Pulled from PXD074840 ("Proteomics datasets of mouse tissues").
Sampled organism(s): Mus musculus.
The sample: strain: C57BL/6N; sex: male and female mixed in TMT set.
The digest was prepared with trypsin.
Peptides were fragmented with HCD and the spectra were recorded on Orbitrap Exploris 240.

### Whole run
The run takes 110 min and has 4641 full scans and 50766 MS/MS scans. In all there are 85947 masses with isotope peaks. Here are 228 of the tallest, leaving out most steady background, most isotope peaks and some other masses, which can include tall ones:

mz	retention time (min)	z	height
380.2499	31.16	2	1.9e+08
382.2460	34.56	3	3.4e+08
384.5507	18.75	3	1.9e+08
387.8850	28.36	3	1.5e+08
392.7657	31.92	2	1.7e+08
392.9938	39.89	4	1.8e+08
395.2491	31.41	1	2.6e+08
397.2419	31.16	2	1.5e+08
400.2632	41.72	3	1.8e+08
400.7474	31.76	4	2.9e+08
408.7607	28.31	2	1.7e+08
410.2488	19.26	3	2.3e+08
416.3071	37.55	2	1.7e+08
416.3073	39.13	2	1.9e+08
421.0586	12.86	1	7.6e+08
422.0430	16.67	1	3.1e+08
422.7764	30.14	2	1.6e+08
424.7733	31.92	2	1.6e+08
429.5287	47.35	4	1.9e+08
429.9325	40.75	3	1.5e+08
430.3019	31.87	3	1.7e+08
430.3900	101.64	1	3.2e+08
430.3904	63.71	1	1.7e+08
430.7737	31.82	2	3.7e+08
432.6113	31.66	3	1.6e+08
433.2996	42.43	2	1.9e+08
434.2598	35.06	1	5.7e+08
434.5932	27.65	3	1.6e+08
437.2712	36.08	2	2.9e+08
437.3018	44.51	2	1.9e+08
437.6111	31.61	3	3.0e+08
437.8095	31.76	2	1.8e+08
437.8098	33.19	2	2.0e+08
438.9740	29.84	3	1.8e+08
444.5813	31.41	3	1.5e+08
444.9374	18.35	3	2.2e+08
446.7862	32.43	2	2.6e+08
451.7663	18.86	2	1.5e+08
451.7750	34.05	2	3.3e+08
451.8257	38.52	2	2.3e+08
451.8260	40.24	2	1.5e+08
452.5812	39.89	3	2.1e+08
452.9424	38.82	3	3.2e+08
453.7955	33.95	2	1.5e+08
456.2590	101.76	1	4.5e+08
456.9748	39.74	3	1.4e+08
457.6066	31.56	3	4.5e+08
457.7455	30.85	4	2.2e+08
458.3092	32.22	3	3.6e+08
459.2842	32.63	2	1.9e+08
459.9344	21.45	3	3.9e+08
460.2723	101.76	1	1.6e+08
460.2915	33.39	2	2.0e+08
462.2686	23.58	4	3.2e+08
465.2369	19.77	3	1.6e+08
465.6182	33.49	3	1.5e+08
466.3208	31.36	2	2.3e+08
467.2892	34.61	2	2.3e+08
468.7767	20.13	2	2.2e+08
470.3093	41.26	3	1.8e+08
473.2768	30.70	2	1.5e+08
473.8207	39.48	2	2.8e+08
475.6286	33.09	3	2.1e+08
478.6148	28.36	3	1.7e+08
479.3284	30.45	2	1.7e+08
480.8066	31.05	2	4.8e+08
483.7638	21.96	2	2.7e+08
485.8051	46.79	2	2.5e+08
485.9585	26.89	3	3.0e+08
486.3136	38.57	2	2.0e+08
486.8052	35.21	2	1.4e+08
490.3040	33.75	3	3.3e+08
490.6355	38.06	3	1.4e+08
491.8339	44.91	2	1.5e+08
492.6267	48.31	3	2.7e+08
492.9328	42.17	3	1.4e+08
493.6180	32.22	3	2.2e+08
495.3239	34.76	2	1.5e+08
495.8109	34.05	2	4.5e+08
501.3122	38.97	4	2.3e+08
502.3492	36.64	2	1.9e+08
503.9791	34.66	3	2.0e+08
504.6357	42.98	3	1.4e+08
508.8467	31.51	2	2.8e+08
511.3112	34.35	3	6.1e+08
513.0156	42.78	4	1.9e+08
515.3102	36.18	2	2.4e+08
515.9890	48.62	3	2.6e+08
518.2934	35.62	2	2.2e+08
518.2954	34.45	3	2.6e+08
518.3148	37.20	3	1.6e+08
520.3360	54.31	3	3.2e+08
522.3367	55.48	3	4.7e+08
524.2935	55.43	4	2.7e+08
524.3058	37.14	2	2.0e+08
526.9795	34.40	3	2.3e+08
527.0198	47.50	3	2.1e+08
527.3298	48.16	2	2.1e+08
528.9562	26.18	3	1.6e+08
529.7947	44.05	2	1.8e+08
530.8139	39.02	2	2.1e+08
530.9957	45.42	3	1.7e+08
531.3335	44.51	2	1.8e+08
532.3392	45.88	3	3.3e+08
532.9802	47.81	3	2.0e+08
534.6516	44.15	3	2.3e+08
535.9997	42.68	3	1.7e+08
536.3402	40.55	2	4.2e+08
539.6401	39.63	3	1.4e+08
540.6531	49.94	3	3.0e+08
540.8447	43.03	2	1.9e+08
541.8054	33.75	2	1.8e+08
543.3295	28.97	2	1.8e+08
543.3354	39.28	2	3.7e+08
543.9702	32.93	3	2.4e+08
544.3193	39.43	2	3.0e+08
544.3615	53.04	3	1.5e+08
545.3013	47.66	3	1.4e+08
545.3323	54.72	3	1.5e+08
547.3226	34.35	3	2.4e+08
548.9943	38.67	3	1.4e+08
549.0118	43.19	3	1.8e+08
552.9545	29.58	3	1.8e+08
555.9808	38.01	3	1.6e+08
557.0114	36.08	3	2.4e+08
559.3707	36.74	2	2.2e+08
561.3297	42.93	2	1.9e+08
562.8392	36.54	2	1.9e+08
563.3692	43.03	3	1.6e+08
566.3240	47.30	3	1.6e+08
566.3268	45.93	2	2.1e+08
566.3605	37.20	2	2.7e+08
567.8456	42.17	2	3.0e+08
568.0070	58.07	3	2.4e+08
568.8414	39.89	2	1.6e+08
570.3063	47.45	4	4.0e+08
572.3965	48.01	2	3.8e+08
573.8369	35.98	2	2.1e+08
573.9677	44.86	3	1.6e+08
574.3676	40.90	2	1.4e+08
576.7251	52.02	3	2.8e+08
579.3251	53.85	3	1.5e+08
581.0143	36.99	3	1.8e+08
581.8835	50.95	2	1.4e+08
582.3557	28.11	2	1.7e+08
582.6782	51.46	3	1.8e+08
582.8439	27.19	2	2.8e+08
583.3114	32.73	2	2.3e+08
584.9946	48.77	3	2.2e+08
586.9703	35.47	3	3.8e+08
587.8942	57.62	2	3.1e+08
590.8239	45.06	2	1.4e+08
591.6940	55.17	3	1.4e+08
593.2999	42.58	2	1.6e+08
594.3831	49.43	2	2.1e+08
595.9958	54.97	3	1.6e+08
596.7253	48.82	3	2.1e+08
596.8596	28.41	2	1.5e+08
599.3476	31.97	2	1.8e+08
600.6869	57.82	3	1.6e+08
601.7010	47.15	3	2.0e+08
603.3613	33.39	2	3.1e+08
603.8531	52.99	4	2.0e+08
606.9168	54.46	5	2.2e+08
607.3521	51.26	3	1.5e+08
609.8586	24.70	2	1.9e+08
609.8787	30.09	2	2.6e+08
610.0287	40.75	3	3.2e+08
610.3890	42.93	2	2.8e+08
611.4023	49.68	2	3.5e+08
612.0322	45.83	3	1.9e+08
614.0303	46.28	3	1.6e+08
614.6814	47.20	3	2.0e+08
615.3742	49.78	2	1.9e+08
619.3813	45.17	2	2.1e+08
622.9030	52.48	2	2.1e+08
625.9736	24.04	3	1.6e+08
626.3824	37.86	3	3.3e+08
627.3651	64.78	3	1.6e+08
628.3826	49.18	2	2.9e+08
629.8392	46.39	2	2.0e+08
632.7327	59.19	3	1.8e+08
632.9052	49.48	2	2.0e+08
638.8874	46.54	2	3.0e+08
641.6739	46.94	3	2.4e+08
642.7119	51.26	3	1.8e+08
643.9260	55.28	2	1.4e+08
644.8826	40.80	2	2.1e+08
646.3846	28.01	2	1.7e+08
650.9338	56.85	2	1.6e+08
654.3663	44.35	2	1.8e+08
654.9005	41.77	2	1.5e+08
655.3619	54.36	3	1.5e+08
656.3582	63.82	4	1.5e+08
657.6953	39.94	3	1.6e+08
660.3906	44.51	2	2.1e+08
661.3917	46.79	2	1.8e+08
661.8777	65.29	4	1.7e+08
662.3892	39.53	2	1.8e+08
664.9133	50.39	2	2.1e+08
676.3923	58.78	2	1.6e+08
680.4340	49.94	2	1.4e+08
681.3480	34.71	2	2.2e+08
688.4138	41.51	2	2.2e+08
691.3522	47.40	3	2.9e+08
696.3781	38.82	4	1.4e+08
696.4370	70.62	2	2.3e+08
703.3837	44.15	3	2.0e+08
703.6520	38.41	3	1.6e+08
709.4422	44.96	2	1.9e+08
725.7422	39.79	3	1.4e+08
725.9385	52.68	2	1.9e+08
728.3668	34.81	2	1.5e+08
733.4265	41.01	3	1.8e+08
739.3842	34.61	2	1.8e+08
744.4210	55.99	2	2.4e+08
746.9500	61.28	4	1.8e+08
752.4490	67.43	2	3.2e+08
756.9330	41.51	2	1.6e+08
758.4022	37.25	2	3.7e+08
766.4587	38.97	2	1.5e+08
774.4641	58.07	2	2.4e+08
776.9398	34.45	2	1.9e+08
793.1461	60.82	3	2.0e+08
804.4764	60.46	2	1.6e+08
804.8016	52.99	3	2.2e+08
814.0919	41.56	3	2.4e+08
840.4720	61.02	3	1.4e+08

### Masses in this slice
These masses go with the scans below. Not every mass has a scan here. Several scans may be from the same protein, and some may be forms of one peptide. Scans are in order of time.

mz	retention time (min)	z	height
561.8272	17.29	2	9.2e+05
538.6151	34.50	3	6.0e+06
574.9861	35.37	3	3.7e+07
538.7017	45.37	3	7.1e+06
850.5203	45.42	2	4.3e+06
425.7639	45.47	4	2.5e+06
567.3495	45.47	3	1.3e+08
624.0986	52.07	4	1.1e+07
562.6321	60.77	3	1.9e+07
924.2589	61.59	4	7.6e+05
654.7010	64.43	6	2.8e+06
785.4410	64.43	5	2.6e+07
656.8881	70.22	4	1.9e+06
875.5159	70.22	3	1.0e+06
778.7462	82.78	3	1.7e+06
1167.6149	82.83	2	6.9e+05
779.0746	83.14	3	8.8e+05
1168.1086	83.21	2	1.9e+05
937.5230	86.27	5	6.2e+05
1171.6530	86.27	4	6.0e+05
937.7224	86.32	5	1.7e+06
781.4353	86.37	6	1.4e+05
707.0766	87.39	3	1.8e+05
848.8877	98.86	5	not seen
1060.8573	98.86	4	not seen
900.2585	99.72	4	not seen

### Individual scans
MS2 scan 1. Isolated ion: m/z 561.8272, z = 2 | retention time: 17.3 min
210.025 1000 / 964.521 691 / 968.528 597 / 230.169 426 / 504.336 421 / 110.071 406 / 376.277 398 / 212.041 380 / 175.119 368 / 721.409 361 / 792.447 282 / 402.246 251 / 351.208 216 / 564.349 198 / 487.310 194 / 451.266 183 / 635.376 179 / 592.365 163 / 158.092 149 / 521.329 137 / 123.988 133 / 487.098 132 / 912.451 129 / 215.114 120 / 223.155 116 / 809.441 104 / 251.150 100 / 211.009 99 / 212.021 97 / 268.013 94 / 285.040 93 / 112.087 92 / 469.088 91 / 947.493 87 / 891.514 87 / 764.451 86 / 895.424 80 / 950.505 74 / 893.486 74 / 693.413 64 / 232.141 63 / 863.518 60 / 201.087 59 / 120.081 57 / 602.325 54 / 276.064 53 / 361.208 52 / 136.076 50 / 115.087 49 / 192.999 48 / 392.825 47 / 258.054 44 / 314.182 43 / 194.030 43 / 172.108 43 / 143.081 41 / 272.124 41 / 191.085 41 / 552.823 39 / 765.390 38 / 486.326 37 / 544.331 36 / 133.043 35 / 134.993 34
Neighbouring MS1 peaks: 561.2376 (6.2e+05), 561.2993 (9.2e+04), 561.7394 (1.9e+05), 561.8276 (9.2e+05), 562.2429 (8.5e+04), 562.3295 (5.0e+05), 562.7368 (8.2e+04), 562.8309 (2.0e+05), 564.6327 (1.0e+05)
Putative IDs:
1. K(tmt)YAEAVGR | medium
2. (tmt)-KYAEAVGR | very low
Source protein: Phosphoglycerate kinase 1 (Pgk1, P09411)
Matched peaks, assuming the first: y1 at 175.119; y2 at 232.141; y4 at 402.246; y6 at 602.325; y7 at 765.390; b2 at 521.329; b3 at 592.365; b4 at 721.409; b4²⁺ at 361.208; b5 at 792.447; b6 at 891.514; y1-NH3 at 158.092; y2-NH3 at 215.114; y3-NH3 at 314.182; a4 at 693.413; a5 at 764.451; a6 at 863.518; precursor-H2O²⁺ at 552.823; int AEA at 272.124; R-NH3 immonium at 112.087; Y immonium at 136.076; cleaved tag at 230.169

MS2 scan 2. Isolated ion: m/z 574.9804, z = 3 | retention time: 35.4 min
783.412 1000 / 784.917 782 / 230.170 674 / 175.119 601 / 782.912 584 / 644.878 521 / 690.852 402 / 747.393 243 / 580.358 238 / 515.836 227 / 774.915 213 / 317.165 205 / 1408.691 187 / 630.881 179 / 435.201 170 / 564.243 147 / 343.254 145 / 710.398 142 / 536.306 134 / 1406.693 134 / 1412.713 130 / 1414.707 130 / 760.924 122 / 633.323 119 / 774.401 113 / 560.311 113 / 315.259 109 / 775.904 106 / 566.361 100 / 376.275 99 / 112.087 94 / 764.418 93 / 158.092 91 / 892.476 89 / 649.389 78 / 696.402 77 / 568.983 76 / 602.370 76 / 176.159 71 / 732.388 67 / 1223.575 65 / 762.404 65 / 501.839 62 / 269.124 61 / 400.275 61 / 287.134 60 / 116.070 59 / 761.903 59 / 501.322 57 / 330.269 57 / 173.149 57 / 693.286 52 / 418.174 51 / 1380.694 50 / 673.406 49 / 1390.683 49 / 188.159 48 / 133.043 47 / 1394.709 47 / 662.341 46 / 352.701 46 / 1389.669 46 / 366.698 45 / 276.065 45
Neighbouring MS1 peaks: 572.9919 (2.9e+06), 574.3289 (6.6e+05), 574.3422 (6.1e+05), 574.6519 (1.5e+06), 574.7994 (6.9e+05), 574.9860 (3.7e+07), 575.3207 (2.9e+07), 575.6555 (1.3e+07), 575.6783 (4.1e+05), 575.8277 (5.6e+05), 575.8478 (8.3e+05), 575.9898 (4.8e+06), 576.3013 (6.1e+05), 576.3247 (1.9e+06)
Putative IDs:
1. (tmt)-LGTTAK(tmt)EEMER | fairly high
Source protein: Succinate dehydrogenase cytochrome b560 subunit, mitochondrial (Sdhc, Q9CZB0)
Matched peaks: y1 at 175.119; y3 at 435.201; y4 at 564.243; y5 at 693.286; y9²⁺ at 662.341; y10 at 1380.694; y10²⁺ at 690.852; b1 at 343.254; b2 at 400.275; b3 at 501.322; b4 at 602.370; b5 at 673.406; b6²⁺ at 515.836; b7²⁺ at 580.358; b8²⁺ at 644.878; b9²⁺ at 710.398; b10²⁺ at 774.915; y1-NH3 at 158.092; y2-NH3 at 287.134; y3-NH3 at 418.174; a1 at 315.259; precursor-H2O³⁺ at 568.983; int K(tmt)EEM at 747.393; R-NH3 immonium at 112.087; cleaved tag at 230.170

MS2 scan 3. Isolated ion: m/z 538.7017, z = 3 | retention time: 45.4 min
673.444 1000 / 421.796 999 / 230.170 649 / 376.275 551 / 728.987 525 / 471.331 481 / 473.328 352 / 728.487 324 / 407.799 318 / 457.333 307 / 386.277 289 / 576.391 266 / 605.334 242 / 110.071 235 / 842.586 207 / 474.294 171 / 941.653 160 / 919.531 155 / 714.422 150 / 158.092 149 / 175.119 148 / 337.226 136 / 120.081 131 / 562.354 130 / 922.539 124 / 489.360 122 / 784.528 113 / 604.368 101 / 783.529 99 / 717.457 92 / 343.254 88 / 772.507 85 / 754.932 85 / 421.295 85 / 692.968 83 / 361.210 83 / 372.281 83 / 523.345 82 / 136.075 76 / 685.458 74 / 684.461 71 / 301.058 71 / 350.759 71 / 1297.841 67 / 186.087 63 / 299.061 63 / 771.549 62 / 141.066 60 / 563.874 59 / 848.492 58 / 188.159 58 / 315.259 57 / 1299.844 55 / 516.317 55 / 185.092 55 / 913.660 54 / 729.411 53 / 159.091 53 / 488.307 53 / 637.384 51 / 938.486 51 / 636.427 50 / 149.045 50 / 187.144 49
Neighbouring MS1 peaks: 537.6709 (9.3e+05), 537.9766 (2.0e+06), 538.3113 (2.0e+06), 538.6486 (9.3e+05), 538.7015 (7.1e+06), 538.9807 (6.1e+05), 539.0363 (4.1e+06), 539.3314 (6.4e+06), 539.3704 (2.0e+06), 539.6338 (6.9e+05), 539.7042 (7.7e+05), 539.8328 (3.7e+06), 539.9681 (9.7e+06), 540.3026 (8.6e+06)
Putative IDs:
1. (tmt)-IK(tmt)AAVPSIK(tmt) | high
Source protein: Phosphoglycerate kinase 1 (Pgk1, P09411)
Matched peaks: y1 at 376.275; y2 at 489.360; y3 at 576.391; y4 at 673.444; y4²⁺ at 337.226; y5 at 772.507; y8²⁺ at 636.427; b1 at 343.254; b2²⁺ at 350.759; b3 at 771.549; b3²⁺ at 386.277; b4 at 842.586; b4²⁺ at 421.796; b5 at 941.653; b5²⁺ at 471.331; a1 at 315.259; a5 at 913.660; int PS at 185.092; cleaved tag at 230.170

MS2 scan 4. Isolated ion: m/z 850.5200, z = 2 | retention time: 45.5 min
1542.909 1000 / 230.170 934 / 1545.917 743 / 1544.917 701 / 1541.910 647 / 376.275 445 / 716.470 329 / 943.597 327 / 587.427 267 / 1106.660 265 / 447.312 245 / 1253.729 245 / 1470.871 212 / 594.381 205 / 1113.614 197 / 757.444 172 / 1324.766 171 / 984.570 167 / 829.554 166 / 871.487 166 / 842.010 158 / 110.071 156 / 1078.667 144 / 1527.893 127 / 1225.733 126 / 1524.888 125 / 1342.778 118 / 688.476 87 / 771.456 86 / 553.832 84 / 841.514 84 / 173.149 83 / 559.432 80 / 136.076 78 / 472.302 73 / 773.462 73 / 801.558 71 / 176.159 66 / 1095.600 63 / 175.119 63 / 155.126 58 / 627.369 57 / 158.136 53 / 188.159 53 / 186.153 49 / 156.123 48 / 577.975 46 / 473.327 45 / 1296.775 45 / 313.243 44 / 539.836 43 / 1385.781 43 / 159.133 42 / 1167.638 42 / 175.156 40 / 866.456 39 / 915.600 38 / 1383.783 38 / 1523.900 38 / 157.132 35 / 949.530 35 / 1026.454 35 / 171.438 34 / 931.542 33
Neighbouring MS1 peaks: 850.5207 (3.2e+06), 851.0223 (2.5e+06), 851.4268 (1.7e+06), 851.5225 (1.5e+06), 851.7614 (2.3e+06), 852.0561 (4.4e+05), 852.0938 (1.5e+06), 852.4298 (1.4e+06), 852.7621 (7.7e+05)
Putative IDs:
1. (tmt)-K(tmt)ELNYFAK(tmt) | high
Source protein: Phosphoglycerate kinase 1 (Pgk1, P09411)
Matched peaks: y1 at 376.275; y2 at 447.312; y3 at 594.381; y4 at 757.444; y5 at 871.487; y6 at 984.570; y7 at 1113.614; b1 at 587.427; b2 at 716.470; b3 at 829.554; b4 at 943.597; b4²⁺ at 472.302; b5 at 1106.660; b5²⁺ at 553.832; b6 at 1253.729; b6²⁺ at 627.369; b7 at 1324.766; y7-H2O at 1095.600; a1 at 559.432; a2 at 688.476; a3 at 801.558; a4 at 915.600; a5 at 1078.667; a6 at 1225.733; a7 at 1296.775; precursor-H2O²⁺ at 841.514; precursor-NH3²⁺ at 842.010; Y immonium at 136.076; cleaved tag at 230.170

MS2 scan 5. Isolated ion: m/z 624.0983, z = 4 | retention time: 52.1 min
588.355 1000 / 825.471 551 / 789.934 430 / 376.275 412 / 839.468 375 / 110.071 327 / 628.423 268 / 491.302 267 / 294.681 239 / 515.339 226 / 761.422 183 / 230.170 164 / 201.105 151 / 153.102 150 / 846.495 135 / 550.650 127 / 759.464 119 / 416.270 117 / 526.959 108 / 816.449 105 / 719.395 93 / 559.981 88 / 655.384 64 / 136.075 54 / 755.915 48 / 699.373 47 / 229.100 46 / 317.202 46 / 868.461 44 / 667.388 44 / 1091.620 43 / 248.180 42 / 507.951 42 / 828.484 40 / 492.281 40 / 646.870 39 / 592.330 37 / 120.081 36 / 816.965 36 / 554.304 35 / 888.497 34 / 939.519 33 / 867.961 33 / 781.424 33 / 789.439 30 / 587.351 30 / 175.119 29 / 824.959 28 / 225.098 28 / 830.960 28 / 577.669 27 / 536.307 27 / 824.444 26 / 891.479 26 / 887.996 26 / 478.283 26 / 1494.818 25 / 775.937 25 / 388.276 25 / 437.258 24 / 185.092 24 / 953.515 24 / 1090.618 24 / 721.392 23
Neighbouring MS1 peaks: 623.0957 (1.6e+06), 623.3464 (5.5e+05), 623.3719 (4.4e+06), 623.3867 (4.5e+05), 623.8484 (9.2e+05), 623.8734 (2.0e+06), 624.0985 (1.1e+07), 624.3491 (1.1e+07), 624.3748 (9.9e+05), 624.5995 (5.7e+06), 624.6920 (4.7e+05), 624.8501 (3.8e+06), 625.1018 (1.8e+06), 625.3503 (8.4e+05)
Putative IDs:
1. (tmt)-SVVLMSHLGRPDGVPMPDK(tmt) | high
Source protein: Phosphoglycerate kinase 1 (Pgk1, P09411)
Matched peaks: y1 at 376.275; y2 at 491.302; y3 at 588.355; y3²⁺ at 294.681; y4 at 719.395; y5 at 816.449; y11²⁺ at 699.373; y12²⁺ at 755.915; y13²⁺ at 824.444; y14²⁺ at 867.961; b1 at 317.202; b2 at 416.270; b3 at 515.339; b4 at 628.423; b5 at 759.464; b6 at 846.495; b7²⁺ at 492.281; b10²⁺ at 655.384; b10³⁺ at 437.258; b12²⁺ at 761.422; b12³⁺ at 507.951; b13²⁺ at 789.934; b13³⁺ at 526.959; b14²⁺ at 839.468; b14³⁺ at 559.981; b15²⁺ at 887.996; b15³⁺ at 592.330; b16²⁺ at 953.515; b6-H2O at 828.484; b10-NH3²⁺ at 646.870; b13-NH3²⁺ at 781.424; b14-NH3²⁺ at 830.960; a2 at 388.276; int PM-CO at 201.105; int SH at 225.098; int PM at 229.100; H immonium at 110.071; cleaved tag at 230.170; y14²⁺ M+1 at 868.461; b15²⁺ M+1 at 888.497

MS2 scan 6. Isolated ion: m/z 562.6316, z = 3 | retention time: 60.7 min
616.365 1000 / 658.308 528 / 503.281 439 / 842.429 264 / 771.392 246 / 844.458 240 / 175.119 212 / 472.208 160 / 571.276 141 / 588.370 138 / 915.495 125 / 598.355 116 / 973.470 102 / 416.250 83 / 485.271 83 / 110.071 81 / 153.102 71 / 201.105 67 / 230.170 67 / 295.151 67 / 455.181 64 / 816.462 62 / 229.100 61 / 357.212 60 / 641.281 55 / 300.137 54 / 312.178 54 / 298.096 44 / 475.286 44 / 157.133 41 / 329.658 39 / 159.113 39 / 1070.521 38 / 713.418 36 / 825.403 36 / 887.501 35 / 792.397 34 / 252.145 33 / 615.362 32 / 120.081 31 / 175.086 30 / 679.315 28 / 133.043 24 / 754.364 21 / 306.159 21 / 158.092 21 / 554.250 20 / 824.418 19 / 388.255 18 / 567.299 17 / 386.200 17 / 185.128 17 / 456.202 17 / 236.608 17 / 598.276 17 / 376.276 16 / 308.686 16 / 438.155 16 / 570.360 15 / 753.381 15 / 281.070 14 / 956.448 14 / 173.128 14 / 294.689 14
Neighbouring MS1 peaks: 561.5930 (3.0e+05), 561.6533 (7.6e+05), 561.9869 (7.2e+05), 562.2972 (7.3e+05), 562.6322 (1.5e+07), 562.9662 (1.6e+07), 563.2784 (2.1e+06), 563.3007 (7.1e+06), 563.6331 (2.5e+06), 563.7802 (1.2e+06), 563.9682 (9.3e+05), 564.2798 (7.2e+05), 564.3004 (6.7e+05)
Putative IDs:
1. (tmt)-WSLPMALSVC(cam)HR | high
Source protein: Succinate dehydrogenase cytochrome b560 subunit, mitochondrial (Sdhc, Q9CZB0)
Matched peaks: y1 at 175.119; y2 at 312.178; y3 at 472.208; y3²⁺ at 236.608; y4 at 571.276; y5 at 658.308; y5²⁺ at 329.658; y6 at 771.392; y6²⁺ at 386.200; y7 at 842.429; y8 at 973.470; y9 at 1070.521; b1 at 416.250; b2 at 503.281; b3 at 616.365; b4 at 713.418; b5 at 844.458; b6 at 915.495; y1-NH3 at 158.092; y2-NH3 at 295.151; y3-NH3 at 455.181; y4-NH3 at 554.250; y5-NH3 at 641.281; y6-H2O at 753.381; y6-NH3 at 754.364; y7-H2O at 824.418; y7-NH3 at 825.403; y8-NH3 at 956.448; b2-H2O at 485.271; b3-H2O at 598.355; a1 at 388.255; a2 at 475.286; a3 at 588.370; a5 at 816.462; a6 at 887.501; int AL-CO at 157.133; int AL at 185.128; int PM-CO at 201.105; int PM at 229.100; int C(cam)H at 298.096; int PMA at 300.137; H immonium at 110.071; C(cam) immonium at 133.043; cleaved tag at 230.170

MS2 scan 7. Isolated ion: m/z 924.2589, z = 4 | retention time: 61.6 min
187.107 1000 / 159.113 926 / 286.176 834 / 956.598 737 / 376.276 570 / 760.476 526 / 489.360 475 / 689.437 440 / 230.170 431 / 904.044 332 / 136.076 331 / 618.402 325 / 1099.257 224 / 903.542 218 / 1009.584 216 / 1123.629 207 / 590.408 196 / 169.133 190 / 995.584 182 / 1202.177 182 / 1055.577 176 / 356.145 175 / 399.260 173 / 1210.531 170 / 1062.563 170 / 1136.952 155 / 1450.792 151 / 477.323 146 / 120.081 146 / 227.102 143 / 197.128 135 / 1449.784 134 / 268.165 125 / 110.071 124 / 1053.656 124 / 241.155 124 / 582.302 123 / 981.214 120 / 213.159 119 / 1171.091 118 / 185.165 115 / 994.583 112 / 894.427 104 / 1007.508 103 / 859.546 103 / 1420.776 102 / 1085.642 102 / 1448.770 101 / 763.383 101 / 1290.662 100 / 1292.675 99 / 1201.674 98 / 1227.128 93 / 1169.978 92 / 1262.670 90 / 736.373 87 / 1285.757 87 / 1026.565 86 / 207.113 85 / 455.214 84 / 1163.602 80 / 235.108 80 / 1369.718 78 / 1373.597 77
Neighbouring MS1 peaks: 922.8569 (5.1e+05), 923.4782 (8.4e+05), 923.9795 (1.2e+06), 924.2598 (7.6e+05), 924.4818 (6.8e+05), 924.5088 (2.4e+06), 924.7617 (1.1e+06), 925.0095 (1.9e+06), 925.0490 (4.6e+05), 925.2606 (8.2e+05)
Putative IDs:
1. SVVLMSHLGRPDGVPMPDK(tmt)YSLEPVAAELK(tmt) | high
Source protein: Phosphoglycerate kinase 1 (Pgk1, P09411)
Matched peaks: y1 at 376.276; y2 at 489.360; y3 at 618.402; y4 at 689.437; y5 at 760.476; y6 at 859.546; y7 at 956.598; y8 at 1085.642; y10 at 1285.757; y12²⁺ at 903.542; y14²⁺ at 1009.584; y16²⁺ at 1123.629; y18²⁺ at 1201.674; y24³⁺ at 1026.565; y25³⁺ at 1055.577; y26³⁺ at 1099.257; y27³⁺ at 1136.952; y28³⁺ at 1169.978; b2 at 187.107; b3 at 286.176; b4 at 399.260; b12 at 1292.675; b14 at 1448.770; b23²⁺ at 1369.718; b3-H2O at 268.165; a2 at 159.113; a14 at 1420.776; int VP-CO at 169.133; int VL-CO at 185.165; int VP at 197.128; int VL at 213.159; int EP at 227.102; H immonium at 110.071; Y immonium at 136.076; cleaved tag at 230.170; y12²⁺ M+1 at 904.044; y18²⁺ M+1 at 1202.177; b14 M+1 at 1449.784; b14 M+2 at 1450.792

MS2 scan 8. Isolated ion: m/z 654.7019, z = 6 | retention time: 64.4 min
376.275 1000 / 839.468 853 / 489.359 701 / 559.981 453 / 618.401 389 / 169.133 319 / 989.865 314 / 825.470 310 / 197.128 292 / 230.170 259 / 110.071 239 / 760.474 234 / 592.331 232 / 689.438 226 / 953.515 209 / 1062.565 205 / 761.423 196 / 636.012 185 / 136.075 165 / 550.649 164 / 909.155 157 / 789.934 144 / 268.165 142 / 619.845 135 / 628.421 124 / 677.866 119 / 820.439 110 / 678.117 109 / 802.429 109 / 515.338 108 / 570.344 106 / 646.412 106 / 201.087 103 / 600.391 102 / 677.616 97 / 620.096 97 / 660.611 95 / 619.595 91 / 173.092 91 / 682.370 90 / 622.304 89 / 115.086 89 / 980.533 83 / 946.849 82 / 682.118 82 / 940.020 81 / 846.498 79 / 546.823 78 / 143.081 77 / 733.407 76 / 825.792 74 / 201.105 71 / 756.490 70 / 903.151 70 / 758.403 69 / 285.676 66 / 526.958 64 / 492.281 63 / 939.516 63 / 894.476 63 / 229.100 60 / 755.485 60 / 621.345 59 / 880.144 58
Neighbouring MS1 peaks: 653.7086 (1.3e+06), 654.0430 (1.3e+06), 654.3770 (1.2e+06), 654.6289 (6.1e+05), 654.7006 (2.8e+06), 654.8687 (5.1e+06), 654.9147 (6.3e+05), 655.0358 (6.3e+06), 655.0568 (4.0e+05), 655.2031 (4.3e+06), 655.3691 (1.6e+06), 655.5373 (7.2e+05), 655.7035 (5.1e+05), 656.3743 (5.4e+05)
Relative to scan 7, this peptide measures about 229.16 Da heavier. Shared peaks include scan 7's y1, y2, y3, y4 and y5. Shifted by that mass: that scan's b3 to 515.338, b4 to 628.421.
Putative IDs:
1. (tmt)-SVVLMSHLGRPDGVPMPDK(tmt)YSLEPVAAELK(tmt) | high
Source protein: Phosphoglycerate kinase 1 (Pgk1, P09411)
Matched peaks: y1 at 376.275; y2 at 489.359; y3 at 618.401; y4 at 689.438; y5 at 760.474; b3 at 515.338; b4 at 628.421; b6 at 846.498; b7²⁺ at 492.281; b12²⁺ at 761.423; b13²⁺ at 789.934; b13³⁺ at 526.958; b14²⁺ at 839.468; b14³⁺ at 559.981; b15³⁺ at 592.331; b16²⁺ at 953.515; b16³⁺ at 636.012; b19³⁺ at 825.792; b20³⁺ at 880.144; b21³⁺ at 909.155; b22³⁺ at 946.849; b23³⁺ at 989.865; y3-H2O at 600.391; int AA-CO at 115.086; int AA at 143.081; int VP-CO at 169.133; int AE-CO at 173.092; int VP at 197.128; int AE at 201.087; int PM-CO at 201.105; int PM at 229.100; int PVA at 268.165; int PDK(tmt) at 570.344; int PDK(tmt)Y at 733.407; int PDK(tmt)YS at 820.439; H immonium at 110.071; Y immonium at 136.075; cleaved tag at 230.170

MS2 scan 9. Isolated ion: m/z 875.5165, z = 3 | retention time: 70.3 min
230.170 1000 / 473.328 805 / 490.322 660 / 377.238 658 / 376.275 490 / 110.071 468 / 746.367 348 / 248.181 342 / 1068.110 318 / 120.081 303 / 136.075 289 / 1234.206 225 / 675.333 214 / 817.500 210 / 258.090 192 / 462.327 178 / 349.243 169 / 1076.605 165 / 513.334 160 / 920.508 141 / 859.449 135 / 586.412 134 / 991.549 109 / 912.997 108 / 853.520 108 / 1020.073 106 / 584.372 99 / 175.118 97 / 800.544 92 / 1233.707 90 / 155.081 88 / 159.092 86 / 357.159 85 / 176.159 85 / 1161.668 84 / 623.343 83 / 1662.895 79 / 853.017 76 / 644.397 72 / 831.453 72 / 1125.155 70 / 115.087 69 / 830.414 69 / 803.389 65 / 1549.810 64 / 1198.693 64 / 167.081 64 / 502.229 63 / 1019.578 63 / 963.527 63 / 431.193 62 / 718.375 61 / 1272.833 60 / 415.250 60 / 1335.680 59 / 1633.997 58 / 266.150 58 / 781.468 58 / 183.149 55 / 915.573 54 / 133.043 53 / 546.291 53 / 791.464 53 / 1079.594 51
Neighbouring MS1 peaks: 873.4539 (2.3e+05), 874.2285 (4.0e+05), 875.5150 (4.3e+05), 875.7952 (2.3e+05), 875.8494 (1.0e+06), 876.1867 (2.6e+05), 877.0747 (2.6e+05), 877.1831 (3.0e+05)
Putative IDs:
1. (tmt)-FLPGFEAPTYK(tmt)DTLLPK(tmt) | high
Source protein: 4-hydroxyphenylpyruvate dioxygenase (Hpd, P49429)
Matched peaks: y1 at 376.275; y2 at 473.328; y3 at 586.412; y5 at 800.544; y6 at 915.573; y7 at 1272.833; y10 at 1633.997; y10²⁺ at 817.500; y11²⁺ at 853.017; y14²⁺ at 1019.578; y15²⁺ at 1068.110; b1 at 377.238; b2 at 490.322; b4 at 644.397; b5 at 791.464; b6 at 920.508; b7 at 991.549; b12²⁺ at 912.997; b13²⁺ at 963.527; b14²⁺ at 1020.073; b15²⁺ at 1076.605; a1 at 349.243; a2 at 462.327; int PG at 155.081; int PGFE at 431.193; int PGFEA at 502.229; F immonium at 120.081; Y immonium at 136.075; cleaved tag at 230.170; y11²⁺ M+1 at 853.520

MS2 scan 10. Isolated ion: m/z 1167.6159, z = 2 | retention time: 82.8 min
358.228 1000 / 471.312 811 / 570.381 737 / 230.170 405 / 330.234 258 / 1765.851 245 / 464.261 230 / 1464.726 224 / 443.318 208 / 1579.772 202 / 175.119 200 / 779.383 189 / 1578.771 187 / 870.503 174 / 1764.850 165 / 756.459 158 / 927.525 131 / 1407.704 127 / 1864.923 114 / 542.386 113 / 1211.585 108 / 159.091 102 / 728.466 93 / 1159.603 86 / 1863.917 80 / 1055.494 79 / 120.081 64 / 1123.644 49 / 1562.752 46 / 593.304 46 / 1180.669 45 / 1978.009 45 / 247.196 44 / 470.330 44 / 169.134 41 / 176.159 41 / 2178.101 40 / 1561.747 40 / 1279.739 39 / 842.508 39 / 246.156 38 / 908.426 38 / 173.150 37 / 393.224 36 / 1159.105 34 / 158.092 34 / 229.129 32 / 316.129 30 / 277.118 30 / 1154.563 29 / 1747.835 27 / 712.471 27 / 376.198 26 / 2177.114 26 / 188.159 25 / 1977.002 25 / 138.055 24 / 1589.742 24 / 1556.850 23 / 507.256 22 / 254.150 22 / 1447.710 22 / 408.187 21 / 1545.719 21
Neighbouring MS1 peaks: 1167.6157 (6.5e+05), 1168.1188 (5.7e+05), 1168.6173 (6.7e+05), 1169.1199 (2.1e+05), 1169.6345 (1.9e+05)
Putative IDs:
1. (tmt)-QIVWNGPVGVFEWEAFAR | high
Source protein: Phosphoglycerate kinase 1 (Pgk1, P09411)
Matched peaks: y1 at 175.119; y2 at 246.156; y3 at 393.224; y4 at 464.261; y5 at 593.304; y6 at 779.383; y7 at 908.426; y8 at 1055.494; y9 at 1154.563; y10 at 1211.585; y12 at 1407.704; y13 at 1464.726; y14 at 1578.771; y15 at 1764.850; y16 at 1863.917; y17 at 1977.002; b1 at 358.228; b2 at 471.312; b3 at 570.381; b4 at 756.459; b5 at 870.503; b6 at 927.525; b8 at 1123.644; b9 at 1180.669; b10 at 1279.739; y1-NH3 at 158.092; y2-NH3 at 229.129; y3-NH3 at 376.198; y13-NH3 at 1447.710; y14-NH3 at 1561.747; y15-NH3 at 1747.835; a1 at 330.234; a2 at 443.318; a3 at 542.386; a4 at 728.466; a5 at 842.508; precursor-NH3²⁺ at 1159.105; int GPV at 254.150; int FE at 277.118; int EW at 316.129; F immonium at 120.081; W immonium at 159.091; cleaved tag at 230.170; precursor-NH3²⁺ M+1 at 1159.603; y14-NH3 M+1 at 1562.752; y14 M+1 at 1579.772; y15 M+1 at 1765.851; y16 M+1 at 1864.923; y17 M+1 at 1978.009

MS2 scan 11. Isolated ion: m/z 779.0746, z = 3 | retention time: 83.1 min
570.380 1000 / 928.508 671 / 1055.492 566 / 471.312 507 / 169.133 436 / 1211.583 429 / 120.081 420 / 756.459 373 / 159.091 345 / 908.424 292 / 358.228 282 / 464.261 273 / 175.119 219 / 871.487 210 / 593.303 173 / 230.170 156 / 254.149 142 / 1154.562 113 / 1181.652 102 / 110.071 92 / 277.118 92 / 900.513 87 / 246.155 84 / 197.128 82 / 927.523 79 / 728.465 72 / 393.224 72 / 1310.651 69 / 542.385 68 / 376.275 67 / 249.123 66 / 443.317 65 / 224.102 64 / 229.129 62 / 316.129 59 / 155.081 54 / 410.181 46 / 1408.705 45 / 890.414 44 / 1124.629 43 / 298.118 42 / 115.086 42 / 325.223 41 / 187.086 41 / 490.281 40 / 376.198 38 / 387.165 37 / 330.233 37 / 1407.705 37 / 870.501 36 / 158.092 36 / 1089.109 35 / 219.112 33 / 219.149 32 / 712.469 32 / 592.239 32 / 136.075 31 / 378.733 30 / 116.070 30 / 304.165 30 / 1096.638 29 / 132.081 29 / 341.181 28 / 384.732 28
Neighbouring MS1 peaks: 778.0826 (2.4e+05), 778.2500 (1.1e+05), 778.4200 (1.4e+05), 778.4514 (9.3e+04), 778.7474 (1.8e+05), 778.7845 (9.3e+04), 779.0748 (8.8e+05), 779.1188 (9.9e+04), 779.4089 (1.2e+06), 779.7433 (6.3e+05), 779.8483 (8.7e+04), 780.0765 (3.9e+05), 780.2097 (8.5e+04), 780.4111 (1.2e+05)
Relative to scan 10, the neutral mass is about 0.98 Da heavier. Recurring here: scan 10's y3, y4, y5, y7, y8, y9, y10 and y12. Moved by the same mass: that scan's b5 to 871.487, b6 to 928.508, b8 to 1124.629, b9 to 1181.652.
Putative IDs:
1. (tmt)-QIVWN(deam)GPVGVFEWEAFAR | high
Source protein: Phosphoglycerate kinase 1 (Pgk1, P09411)
Matched peaks: y1 at 175.119; y2 at 246.155; y3 at 393.224; y4 at 464.261; y5 at 593.303; y7 at 908.424; y8 at 1055.492; y9 at 1154.562; y10 at 1211.583; y11 at 1310.651; y12 at 1407.705; b1 at 358.228; b2 at 471.312; b3 at 570.380; b4 at 756.459; b5 at 871.487; b6 at 928.508; b8 at 1124.629; b9 at 1181.652; y1-NH3 at 158.092; y2-NH3 at 229.129; y3-NH3 at 376.198; y7-H2O at 890.414; a1 at 330.233; a2 at 443.317; a3 at 542.385; a4 at 728.465; a6 at 900.513; a8 at 1096.638; int GP at 155.081; int PV-CO at 169.133; int PV at 197.128; int AF at 219.112; int FE-CO at 249.123; int GPV at 254.149; int FE at 277.118; int EW-H2O at 298.118; int GVF at 304.165; int EW at 316.129; int WEA at 387.165; int FEWE at 592.239; F immonium at 120.081; W immonium at 159.091; cleaved tag at 230.170; y12 M+1 at 1408.705

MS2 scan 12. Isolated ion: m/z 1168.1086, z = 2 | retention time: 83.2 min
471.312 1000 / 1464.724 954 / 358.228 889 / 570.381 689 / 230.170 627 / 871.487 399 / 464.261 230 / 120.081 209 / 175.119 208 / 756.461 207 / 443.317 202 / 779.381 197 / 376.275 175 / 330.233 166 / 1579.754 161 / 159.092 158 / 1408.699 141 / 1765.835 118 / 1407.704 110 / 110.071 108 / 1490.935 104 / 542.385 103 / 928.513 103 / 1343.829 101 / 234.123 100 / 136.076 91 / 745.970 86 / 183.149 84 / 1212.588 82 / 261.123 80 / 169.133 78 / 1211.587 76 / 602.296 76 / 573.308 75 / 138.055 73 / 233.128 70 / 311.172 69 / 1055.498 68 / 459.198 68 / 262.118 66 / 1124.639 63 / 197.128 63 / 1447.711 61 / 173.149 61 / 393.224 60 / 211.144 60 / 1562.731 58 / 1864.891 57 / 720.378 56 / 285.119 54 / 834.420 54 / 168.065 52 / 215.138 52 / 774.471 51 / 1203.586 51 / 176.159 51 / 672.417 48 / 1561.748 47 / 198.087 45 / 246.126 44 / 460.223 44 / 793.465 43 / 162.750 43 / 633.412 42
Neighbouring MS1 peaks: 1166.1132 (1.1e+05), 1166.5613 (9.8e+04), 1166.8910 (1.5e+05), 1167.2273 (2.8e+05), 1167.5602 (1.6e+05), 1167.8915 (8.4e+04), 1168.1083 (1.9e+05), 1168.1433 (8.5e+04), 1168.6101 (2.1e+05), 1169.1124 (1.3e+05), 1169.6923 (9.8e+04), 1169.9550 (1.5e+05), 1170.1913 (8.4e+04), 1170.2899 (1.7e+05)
Same neutral mass as scan 11, at another charge and at about the same time. The peaks in common include that scan's b6, b8, y1, y3, y4, y8, y10 and y12.
Putative IDs:
1. (tmt)-QIVWN(deam)GPVGVFEWEAFAR | high
Source protein: Phosphoglycerate kinase 1 (Pgk1, P09411)
Matched peaks: y1 at 175.119; y3 at 393.224; y4 at 464.261; y6 at 779.381; y8 at 1055.498; y10 at 1211.587; y12 at 1407.704; y13 at 1464.724; y14 at 1579.754; y15 at 1765.835; y16 at 1864.891; b1 at 358.228; b2 at 471.312; b3 at 570.381; b4 at 756.461; b5 at 871.487; b6 at 928.513; b8 at 1124.639; y13-NH3 at 1447.711; y14-H2O at 1561.748; y14-NH3 at 1562.731; a1 at 330.233; a2 at 443.317; a3 at 542.385; int PV-CO at 169.133; int PV at 197.128; int GPVG at 311.172; F immonium at 120.081; W immonium at 159.092; cleaved tag at 230.170; y10 M+1 at 1212.588; y12 M+1 at 1408.699

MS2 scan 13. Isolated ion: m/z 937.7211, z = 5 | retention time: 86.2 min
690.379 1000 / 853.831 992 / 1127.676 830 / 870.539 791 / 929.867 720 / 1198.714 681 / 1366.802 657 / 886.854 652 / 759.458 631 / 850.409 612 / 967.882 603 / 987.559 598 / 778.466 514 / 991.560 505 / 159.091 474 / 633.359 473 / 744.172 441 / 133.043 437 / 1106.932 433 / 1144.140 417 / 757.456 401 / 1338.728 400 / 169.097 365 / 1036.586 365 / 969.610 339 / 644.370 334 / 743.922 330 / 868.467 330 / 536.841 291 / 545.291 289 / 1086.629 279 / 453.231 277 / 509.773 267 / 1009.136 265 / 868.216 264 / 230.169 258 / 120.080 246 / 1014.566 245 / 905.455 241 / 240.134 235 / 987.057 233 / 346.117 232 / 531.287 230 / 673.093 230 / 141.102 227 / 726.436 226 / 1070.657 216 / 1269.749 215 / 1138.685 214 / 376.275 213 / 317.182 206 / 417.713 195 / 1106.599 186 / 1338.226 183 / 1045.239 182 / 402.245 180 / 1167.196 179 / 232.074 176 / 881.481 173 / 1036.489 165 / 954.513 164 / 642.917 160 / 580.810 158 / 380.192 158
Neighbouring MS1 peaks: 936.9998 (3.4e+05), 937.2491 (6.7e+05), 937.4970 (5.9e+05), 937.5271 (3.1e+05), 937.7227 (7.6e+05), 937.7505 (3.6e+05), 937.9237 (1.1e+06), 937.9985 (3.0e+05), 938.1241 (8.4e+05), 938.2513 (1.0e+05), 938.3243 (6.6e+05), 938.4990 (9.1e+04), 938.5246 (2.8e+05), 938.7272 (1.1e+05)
Putative IDs:
1. (tmt)-SLLGK(tmt)DVLFLK(tmt)DC(cam)VGPEVENAC(cam)ANPAAGTVILLENLR picked at isotope +1 | low
2. (tmt)-SLLGK(tmt)DVLFLK(tmt)DC(cam)VGPEVEN(deam)AC(cam)ANPAAGTVILLENLR | very low
3. (tmt)-SLLGK(tmt)DVLFLK(tmt)DC(cam)VGPEVENAC(cam)AN(deam)PAAGTVILLENLR | very low
Source protein: Phosphoglycerate kinase 1 (Pgk1, P09411)
Matched peaks, assuming the first: y3 at 402.245; y4 at 531.287; y5 at 644.370; y6 at 757.456; y7 at 870.539; y8 at 969.610; y9 at 1070.657; y10 at 1127.676; y11 at 1198.714; y12 at 1269.749; y13 at 1366.802; b6²⁺ at 536.841; b8²⁺ at 642.917; b12²⁺ at 1009.136; b12³⁺ at 673.093; b13³⁺ at 726.436; b14²⁺ at 1138.685; b14³⁺ at 759.458; b15²⁺ at 1167.196; b15³⁺ at 778.466; b17³⁺ at 853.831; b18³⁺ at 886.854; b19³⁺ at 929.867; b20³⁺ at 967.882; b21³⁺ at 991.560; b24³⁺ at 1106.599; int PA-CO at 141.102; int PA at 169.097; int AC(cam) at 232.074; int PAA at 240.134; int NAC(cam) at 346.117; F immonium at 120.080; C(cam) immonium at 133.043; cleaved tag at 230.169; b24³⁺ M+1 at 1106.932

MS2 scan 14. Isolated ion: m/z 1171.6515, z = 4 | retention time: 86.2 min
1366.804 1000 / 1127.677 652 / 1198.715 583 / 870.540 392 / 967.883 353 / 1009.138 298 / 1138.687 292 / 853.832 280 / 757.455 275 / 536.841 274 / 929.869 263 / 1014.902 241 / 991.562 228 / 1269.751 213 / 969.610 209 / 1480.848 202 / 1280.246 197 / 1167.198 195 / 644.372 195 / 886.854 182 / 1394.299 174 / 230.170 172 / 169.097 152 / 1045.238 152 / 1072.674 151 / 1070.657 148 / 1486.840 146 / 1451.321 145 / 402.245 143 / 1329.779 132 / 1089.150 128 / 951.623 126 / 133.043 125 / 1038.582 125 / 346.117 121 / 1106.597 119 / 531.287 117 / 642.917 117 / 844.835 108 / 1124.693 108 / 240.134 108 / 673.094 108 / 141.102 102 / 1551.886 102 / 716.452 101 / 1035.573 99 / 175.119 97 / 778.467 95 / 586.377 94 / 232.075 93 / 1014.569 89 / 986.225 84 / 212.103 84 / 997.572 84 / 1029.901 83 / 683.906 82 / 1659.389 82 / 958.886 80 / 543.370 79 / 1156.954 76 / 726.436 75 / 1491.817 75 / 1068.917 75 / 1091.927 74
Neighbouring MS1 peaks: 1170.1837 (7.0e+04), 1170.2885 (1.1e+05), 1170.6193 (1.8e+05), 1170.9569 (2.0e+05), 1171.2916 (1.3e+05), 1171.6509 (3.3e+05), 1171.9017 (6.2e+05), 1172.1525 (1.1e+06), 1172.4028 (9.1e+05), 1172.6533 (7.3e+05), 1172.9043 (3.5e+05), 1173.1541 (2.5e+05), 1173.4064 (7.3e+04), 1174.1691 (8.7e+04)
Putative IDs:
1. (tmt)-SLLGK(tmt)DVLFLK(tmt)DC(cam)VGPEVENAC(cam)ANPAAGTVILLENLR | high
Source protein: Phosphoglycerate kinase 1 (Pgk1, P09411)
Matched peaks: y1 at 175.119; y3 at 402.245; y4 at 531.287; y5 at 644.372; y6 at 757.455; y7 at 870.540; y8 at 969.610; y9 at 1070.657; y10 at 1127.677; y11 at 1198.715; y12 at 1269.751; y13 at 1366.804; y13²⁺ at 683.906; y14 at 1480.848; y15 at 1551.886; b3 at 543.370; b6 at 1072.674; b6²⁺ at 536.841; b7²⁺ at 586.377; b8²⁺ at 642.917; b9²⁺ at 716.452; b11²⁺ at 951.623; b12²⁺ at 1009.138; b12³⁺ at 673.094; b13²⁺ at 1089.150; b13³⁺ at 726.436; b14²⁺ at 1138.687; b15²⁺ at 1167.198; b15³⁺ at 778.467; b17²⁺ at 1280.246; b17³⁺ at 853.832; b18²⁺ at 1329.779; b18³⁺ at 886.854; b19²⁺ at 1394.299; b19³⁺ at 929.869; b20²⁺ at 1451.321; b20³⁺ at 967.883; b21²⁺ at 1486.840; b21³⁺ at 991.562; b24²⁺ at 1659.389; b24³⁺ at 1106.597; int PA-CO at 141.102; int PA at 169.097; int NP at 212.103; int AC(cam) at 232.075; int PAA at 240.134; int NAC(cam) at 346.117; C(cam) immonium at 133.043; cleaved tag at 230.170

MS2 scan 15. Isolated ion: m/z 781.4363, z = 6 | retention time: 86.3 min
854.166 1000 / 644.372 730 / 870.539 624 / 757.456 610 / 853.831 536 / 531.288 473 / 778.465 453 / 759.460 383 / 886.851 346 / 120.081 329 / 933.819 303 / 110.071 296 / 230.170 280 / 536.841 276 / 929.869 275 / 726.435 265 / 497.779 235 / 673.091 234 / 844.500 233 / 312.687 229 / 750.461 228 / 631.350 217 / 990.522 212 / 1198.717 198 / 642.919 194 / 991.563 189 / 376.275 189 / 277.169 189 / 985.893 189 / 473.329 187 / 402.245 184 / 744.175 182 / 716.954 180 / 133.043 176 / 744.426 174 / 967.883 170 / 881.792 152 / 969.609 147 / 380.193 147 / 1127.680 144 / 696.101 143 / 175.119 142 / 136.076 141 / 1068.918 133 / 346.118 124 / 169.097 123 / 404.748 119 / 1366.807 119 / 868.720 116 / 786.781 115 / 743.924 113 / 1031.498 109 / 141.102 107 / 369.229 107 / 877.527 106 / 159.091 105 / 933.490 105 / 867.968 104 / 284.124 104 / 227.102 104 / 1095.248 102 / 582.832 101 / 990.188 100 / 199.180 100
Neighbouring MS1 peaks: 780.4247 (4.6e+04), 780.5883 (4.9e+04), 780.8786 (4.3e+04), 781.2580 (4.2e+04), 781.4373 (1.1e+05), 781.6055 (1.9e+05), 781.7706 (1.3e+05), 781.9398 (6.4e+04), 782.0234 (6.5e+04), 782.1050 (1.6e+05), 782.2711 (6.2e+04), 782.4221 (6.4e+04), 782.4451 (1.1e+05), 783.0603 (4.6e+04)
Same neutral mass as scan 14, at another charge and at about the same time. The peaks in common include scan 14's y4, y5, y6, y7, y8, y10, y11 and y13.
Putative IDs:
1. (tmt)-SLLGK(tmt)DVLFLK(tmt)DC(cam)VGPEVENAC(cam)ANPAAGTVILLENLR | high
Source protein: Phosphoglycerate kinase 1 (Pgk1, P09411)
Matched peaks: y1 at 175.119; y3 at 402.245; y4 at 531.288; y5 at 644.372; y6 at 757.456; y7 at 870.539; y8 at 969.609; y10 at 1127.680; y11 at 1198.717; y13 at 1366.807; b6²⁺ at 536.841; b8²⁺ at 642.919; b12³⁺ at 673.091; b13³⁺ at 726.435; b14³⁺ at 759.460; b15³⁺ at 778.465; b17³⁺ at 853.831; b18³⁺ at 886.851; b19³⁺ at 929.869; b20³⁺ at 967.883; b21³⁺ at 991.563; int PA-CO at 141.102; int PA at 169.097; int PE at 227.102; int GPE at 284.124; int NAC(cam) at 346.118; F immonium at 120.081; C(cam) immonium at 133.043; cleaved tag at 230.170; b17³⁺ M+1 at 854.166

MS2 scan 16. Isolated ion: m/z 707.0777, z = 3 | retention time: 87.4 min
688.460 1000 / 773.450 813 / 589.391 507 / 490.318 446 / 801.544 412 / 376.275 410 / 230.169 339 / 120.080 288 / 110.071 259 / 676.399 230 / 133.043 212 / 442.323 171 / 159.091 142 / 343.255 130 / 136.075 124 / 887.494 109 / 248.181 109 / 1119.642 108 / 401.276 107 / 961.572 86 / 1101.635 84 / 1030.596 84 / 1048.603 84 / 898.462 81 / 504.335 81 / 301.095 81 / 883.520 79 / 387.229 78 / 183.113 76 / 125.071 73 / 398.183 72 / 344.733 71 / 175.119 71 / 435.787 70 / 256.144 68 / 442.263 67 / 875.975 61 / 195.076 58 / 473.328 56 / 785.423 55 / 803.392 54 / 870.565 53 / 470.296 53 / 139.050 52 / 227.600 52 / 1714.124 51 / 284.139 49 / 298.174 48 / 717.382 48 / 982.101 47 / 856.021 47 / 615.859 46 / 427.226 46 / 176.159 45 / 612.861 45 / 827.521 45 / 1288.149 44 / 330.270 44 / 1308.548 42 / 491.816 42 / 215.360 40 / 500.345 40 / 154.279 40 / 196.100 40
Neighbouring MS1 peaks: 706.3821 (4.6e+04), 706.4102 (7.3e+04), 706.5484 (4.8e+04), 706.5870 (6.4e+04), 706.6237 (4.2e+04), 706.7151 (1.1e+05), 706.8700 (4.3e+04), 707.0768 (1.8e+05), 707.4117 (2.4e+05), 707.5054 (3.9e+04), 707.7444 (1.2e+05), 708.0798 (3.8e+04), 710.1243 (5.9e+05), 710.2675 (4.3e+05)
Putative IDs:
1. (tmt)-IVFVLC(cam)SALNPWNK(tmt) | high
Source protein: 4-hydroxyphenylpyruvate dioxygenase (Hpd, P49429)
Matched peaks: y1 at 376.275; y2 at 490.318; y3 at 676.399; y4 at 773.450; y4²⁺ at 387.229; y5 at 887.494; b1 at 343.255; b2 at 442.323; b3 at 589.391; b4 at 688.460; b5 at 801.544; b6 at 961.572; b7 at 1048.603; b8 at 1119.642; b7-H2O at 1030.596; b8-H2O at 1101.635; int PW-CO at 256.144; int PW at 284.139; int NPW at 398.183; F immonium at 120.080; C(cam) immonium at 133.043; W immonium at 159.091; cleaved tag at 230.169

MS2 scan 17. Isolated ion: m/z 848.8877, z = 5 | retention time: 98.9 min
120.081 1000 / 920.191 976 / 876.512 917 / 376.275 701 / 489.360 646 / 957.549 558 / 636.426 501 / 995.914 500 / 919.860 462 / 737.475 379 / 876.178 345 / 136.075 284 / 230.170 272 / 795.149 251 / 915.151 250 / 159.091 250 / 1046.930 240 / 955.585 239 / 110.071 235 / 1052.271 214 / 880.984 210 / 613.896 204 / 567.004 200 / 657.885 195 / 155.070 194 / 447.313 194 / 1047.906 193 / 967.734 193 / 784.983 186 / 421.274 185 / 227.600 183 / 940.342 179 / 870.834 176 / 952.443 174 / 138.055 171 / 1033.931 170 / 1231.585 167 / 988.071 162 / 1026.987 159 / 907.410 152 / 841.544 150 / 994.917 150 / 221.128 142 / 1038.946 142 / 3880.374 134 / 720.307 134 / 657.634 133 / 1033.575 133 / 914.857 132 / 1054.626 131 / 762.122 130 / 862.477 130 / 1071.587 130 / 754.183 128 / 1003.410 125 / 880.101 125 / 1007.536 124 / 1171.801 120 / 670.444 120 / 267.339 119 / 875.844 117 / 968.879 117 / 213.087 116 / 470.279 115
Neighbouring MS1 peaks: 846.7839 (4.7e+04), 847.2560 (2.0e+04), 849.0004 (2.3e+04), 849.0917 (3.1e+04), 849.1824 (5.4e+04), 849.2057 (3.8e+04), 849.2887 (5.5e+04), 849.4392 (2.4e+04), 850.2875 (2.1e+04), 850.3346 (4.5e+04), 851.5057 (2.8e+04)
Putative IDs:
1. (tmt)-VADK(tmt)IQLINNMLDK(tmt)VNEMIIGGGMAFTFLK(tmt) | fairly high
Source protein: Phosphoglycerate kinase 1 (Pgk1, P09411)
Matched peaks: y1 at 376.275; y2 at 489.360; y3 at 636.426; y4 at 737.475; y6 at 955.585; b7²⁺ at 613.896; b8²⁺ at 670.444; b14³⁺ at 762.122; b15³⁺ at 795.149; b17³⁺ at 876.178; b18³⁺ at 919.860; b19³⁺ at 957.549; b23³⁺ at 1052.271; F immonium at 120.081; cleaved tag at 230.170; b17³⁺ M+1 at 876.512; b18³⁺ M+1 at 920.191

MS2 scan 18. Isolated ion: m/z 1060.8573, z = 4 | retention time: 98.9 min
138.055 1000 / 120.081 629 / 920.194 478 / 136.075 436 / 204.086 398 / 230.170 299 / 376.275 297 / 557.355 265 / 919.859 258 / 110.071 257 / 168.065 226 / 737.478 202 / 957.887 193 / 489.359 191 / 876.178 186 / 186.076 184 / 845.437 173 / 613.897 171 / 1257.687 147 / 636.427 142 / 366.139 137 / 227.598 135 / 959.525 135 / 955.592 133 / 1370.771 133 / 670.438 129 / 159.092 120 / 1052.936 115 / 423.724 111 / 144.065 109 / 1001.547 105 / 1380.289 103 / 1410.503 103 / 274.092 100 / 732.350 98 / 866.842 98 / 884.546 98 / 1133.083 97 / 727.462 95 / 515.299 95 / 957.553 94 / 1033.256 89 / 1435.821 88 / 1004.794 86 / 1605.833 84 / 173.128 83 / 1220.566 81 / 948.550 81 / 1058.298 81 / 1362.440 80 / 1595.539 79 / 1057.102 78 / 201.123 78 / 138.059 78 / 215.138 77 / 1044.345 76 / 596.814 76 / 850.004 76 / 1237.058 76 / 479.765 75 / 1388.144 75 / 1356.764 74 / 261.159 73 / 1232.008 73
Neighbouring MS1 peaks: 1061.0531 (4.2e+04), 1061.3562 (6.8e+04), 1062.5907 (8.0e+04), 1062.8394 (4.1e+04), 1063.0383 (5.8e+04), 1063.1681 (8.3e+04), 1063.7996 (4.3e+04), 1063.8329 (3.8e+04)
The same neutral mass as scan 17, in a different charge state and at about the same time. The peaks in common include that scan's b8²⁺, b17³⁺, b18³⁺, b19³⁺, y1, y2, y3 and y4.
Putative IDs:
1. (tmt)-VADK(tmt)IQLINNMLDK(tmt)VNEMIIGGGMAFTFLK(tmt) | high
Source protein: Phosphoglycerate kinase 1 (Pgk1, P09411)
Matched peaks: y1 at 376.275; y2 at 489.359; y3 at 636.427; y4 at 737.478; y5 at 884.546; y10 at 1257.687; y11 at 1370.771; b3 at 515.299; b6²⁺ at 557.355; b7²⁺ at 613.897; b8²⁺ at 670.438; b9²⁺ at 727.462; b11²⁺ at 850.004; b17³⁺ at 876.178; b18³⁺ at 919.859; b19²⁺ at 1435.821; b19³⁺ at 957.553; b22³⁺ at 1033.256; F immonium at 120.081; cleaved tag at 230.170; b18³⁺ M+1 at 920.194; b19³⁺ M+1 at 957.887

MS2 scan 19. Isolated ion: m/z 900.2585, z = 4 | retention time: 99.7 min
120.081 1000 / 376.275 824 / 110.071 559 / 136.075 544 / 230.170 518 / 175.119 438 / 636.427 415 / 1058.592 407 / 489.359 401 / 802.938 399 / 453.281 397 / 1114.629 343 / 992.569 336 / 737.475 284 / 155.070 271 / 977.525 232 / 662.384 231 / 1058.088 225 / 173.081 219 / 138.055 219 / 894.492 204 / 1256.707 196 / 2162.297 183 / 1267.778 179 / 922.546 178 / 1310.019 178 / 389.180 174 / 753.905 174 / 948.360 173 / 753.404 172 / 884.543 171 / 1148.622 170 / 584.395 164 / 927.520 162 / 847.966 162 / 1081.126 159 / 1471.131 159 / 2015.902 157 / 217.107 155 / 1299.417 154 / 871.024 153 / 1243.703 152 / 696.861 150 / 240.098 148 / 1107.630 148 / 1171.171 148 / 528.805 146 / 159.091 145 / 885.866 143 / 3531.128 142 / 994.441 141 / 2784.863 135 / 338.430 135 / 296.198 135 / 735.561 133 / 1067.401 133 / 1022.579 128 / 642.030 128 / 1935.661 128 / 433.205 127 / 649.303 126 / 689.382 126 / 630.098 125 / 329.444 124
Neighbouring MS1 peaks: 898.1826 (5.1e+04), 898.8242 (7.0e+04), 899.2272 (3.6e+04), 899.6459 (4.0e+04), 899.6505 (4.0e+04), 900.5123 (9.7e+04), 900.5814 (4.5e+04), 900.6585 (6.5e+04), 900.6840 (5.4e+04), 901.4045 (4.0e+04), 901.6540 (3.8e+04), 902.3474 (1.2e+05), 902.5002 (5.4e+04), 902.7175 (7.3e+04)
Relative to scan 18, the neutral mass is about 642.40 Da lighter. Shared peaks include scan 18's y1, y2, y3, y4 and y5. Shifted by that mass, divided by the ion's charge: that scan's b19²⁺ to 1114.629 (b15²⁺ here).
Putative IDs:
1. (tmt)-IQLINNMLDK(tmt)VNEMIIGGGMAFTFLK(tmt) | fairly high
Source protein: Phosphoglycerate kinase 1 (Pgk1, P09411)
Matched peaks: y1 at 376.275; y2 at 489.359; y3 at 636.427; y4 at 737.475; y5 at 884.543; b3 at 584.395; b11²⁺ at 871.024; b13²⁺ at 992.569; b14²⁺ at 1058.088; b15²⁺ at 1114.629; b16²⁺ at 1171.171; b19²⁺ at 1256.707; F immonium at 120.081; cleaved tag at 230.170; b14²⁺ M+1 at 1058.592

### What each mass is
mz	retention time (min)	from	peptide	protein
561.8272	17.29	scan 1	K(tmt)YAEAVGR (site uncertain)	Pgk1
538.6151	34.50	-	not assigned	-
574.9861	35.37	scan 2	(tmt)-LGTTAK(tmt)EEMER	Sdhc
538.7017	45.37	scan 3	(tmt)-IK(tmt)AAVPSIK(tmt)	Pgk1
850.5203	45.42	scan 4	(tmt)-K(tmt)ELNYFAK(tmt)	Pgk1
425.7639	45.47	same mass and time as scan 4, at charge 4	(tmt)-K(tmt)ELNYFAK(tmt)	Pgk1
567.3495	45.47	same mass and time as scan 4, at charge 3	(tmt)-K(tmt)ELNYFAK(tmt)	Pgk1
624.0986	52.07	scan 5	(tmt)-SVVLMSHLGRPDGVPMPDK(tmt)	Pgk1
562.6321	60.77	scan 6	(tmt)-WSLPMALSVC(cam)HR	Sdhc
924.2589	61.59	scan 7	SVVLMSHLGRPDGVPMPDK(tmt)YSLEPVAAELK(tmt)	Pgk1
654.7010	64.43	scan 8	(tmt)-SVVLMSHLGRPDGVPMPDK(tmt)YSLEPVAAELK(tmt)	Pgk1
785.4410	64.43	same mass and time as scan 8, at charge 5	(tmt)-SVVLMSHLGRPDGVPMPDK(tmt)YSLEPVAAELK(tmt)	Pgk1
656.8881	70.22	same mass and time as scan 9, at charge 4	(tmt)-FLPGFEAPTYK(tmt)DTLLPK(tmt)	Hpd
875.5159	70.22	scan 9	(tmt)-FLPGFEAPTYK(tmt)DTLLPK(tmt)	Hpd
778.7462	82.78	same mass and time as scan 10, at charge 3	(tmt)-QIVWNGPVGVFEWEAFAR	Pgk1
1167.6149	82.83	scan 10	(tmt)-QIVWNGPVGVFEWEAFAR	Pgk1
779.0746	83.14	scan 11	(tmt)-QIVWN(deam)GPVGVFEWEAFAR	Pgk1
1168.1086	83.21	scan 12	(tmt)-QIVWN(deam)GPVGVFEWEAFAR	Pgk1
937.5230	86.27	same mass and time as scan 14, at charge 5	(tmt)-SLLGK(tmt)DVLFLK(tmt)DC(cam)VGPEVENAC(cam)ANPAAGTVILLENLR	Pgk1
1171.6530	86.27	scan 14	(tmt)-SLLGK(tmt)DVLFLK(tmt)DC(cam)VGPEVENAC(cam)ANPAAGTVILLENLR	Pgk1
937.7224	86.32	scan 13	(tmt)-SLLGK(tmt)DVLFLK(tmt)DC(cam)VGPEVENAC(cam)ANPAAGTVILLENLR picked at isotope +1 (uncertain)	Pgk1
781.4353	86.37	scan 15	(tmt)-SLLGK(tmt)DVLFLK(tmt)DC(cam)VGPEVENAC(cam)ANPAAGTVILLENLR	Pgk1
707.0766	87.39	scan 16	(tmt)-IVFVLC(cam)SALNPWNK(tmt)	Hpd
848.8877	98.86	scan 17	(tmt)-VADK(tmt)IQLINNMLDK(tmt)VNEMIIGGGMAFTFLK(tmt)	Pgk1
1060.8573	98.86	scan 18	(tmt)-VADK(tmt)IQLINNMLDK(tmt)VNEMIIGGGMAFTFLK(tmt)	Pgk1
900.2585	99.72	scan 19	(tmt)-IQLINNMLDK(tmt)VNEMIIGGGMAFTFLK(tmt)	Pgk1

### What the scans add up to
- Scans 1, 3, 4, 5, 7, 8, 10, 11, 12, 13, 14, 15, 17, 18 and 19: 9 peptides of Phosphoglycerate kinase 1 (Pgk1, P09411). These scans cover residues 40-48, 57-123, 192-199, 217-246, 323-330 and 333-350 of its 417 residues.
- Scans 2 and 6: 2 peptides of Succinate dehydrogenase cytochrome b560 subunit, mitochondrial (Sdhc, Q9CZB0). These scans cover residues 30-40 and 61-72 of its 169 residues.
- Scans 9 and 16: 2 peptides of 4-hydroxyphenylpyruvate dioxygenase (Hpd, P49429). These scans cover residues 67-80 and 156-172 of its 393 residues.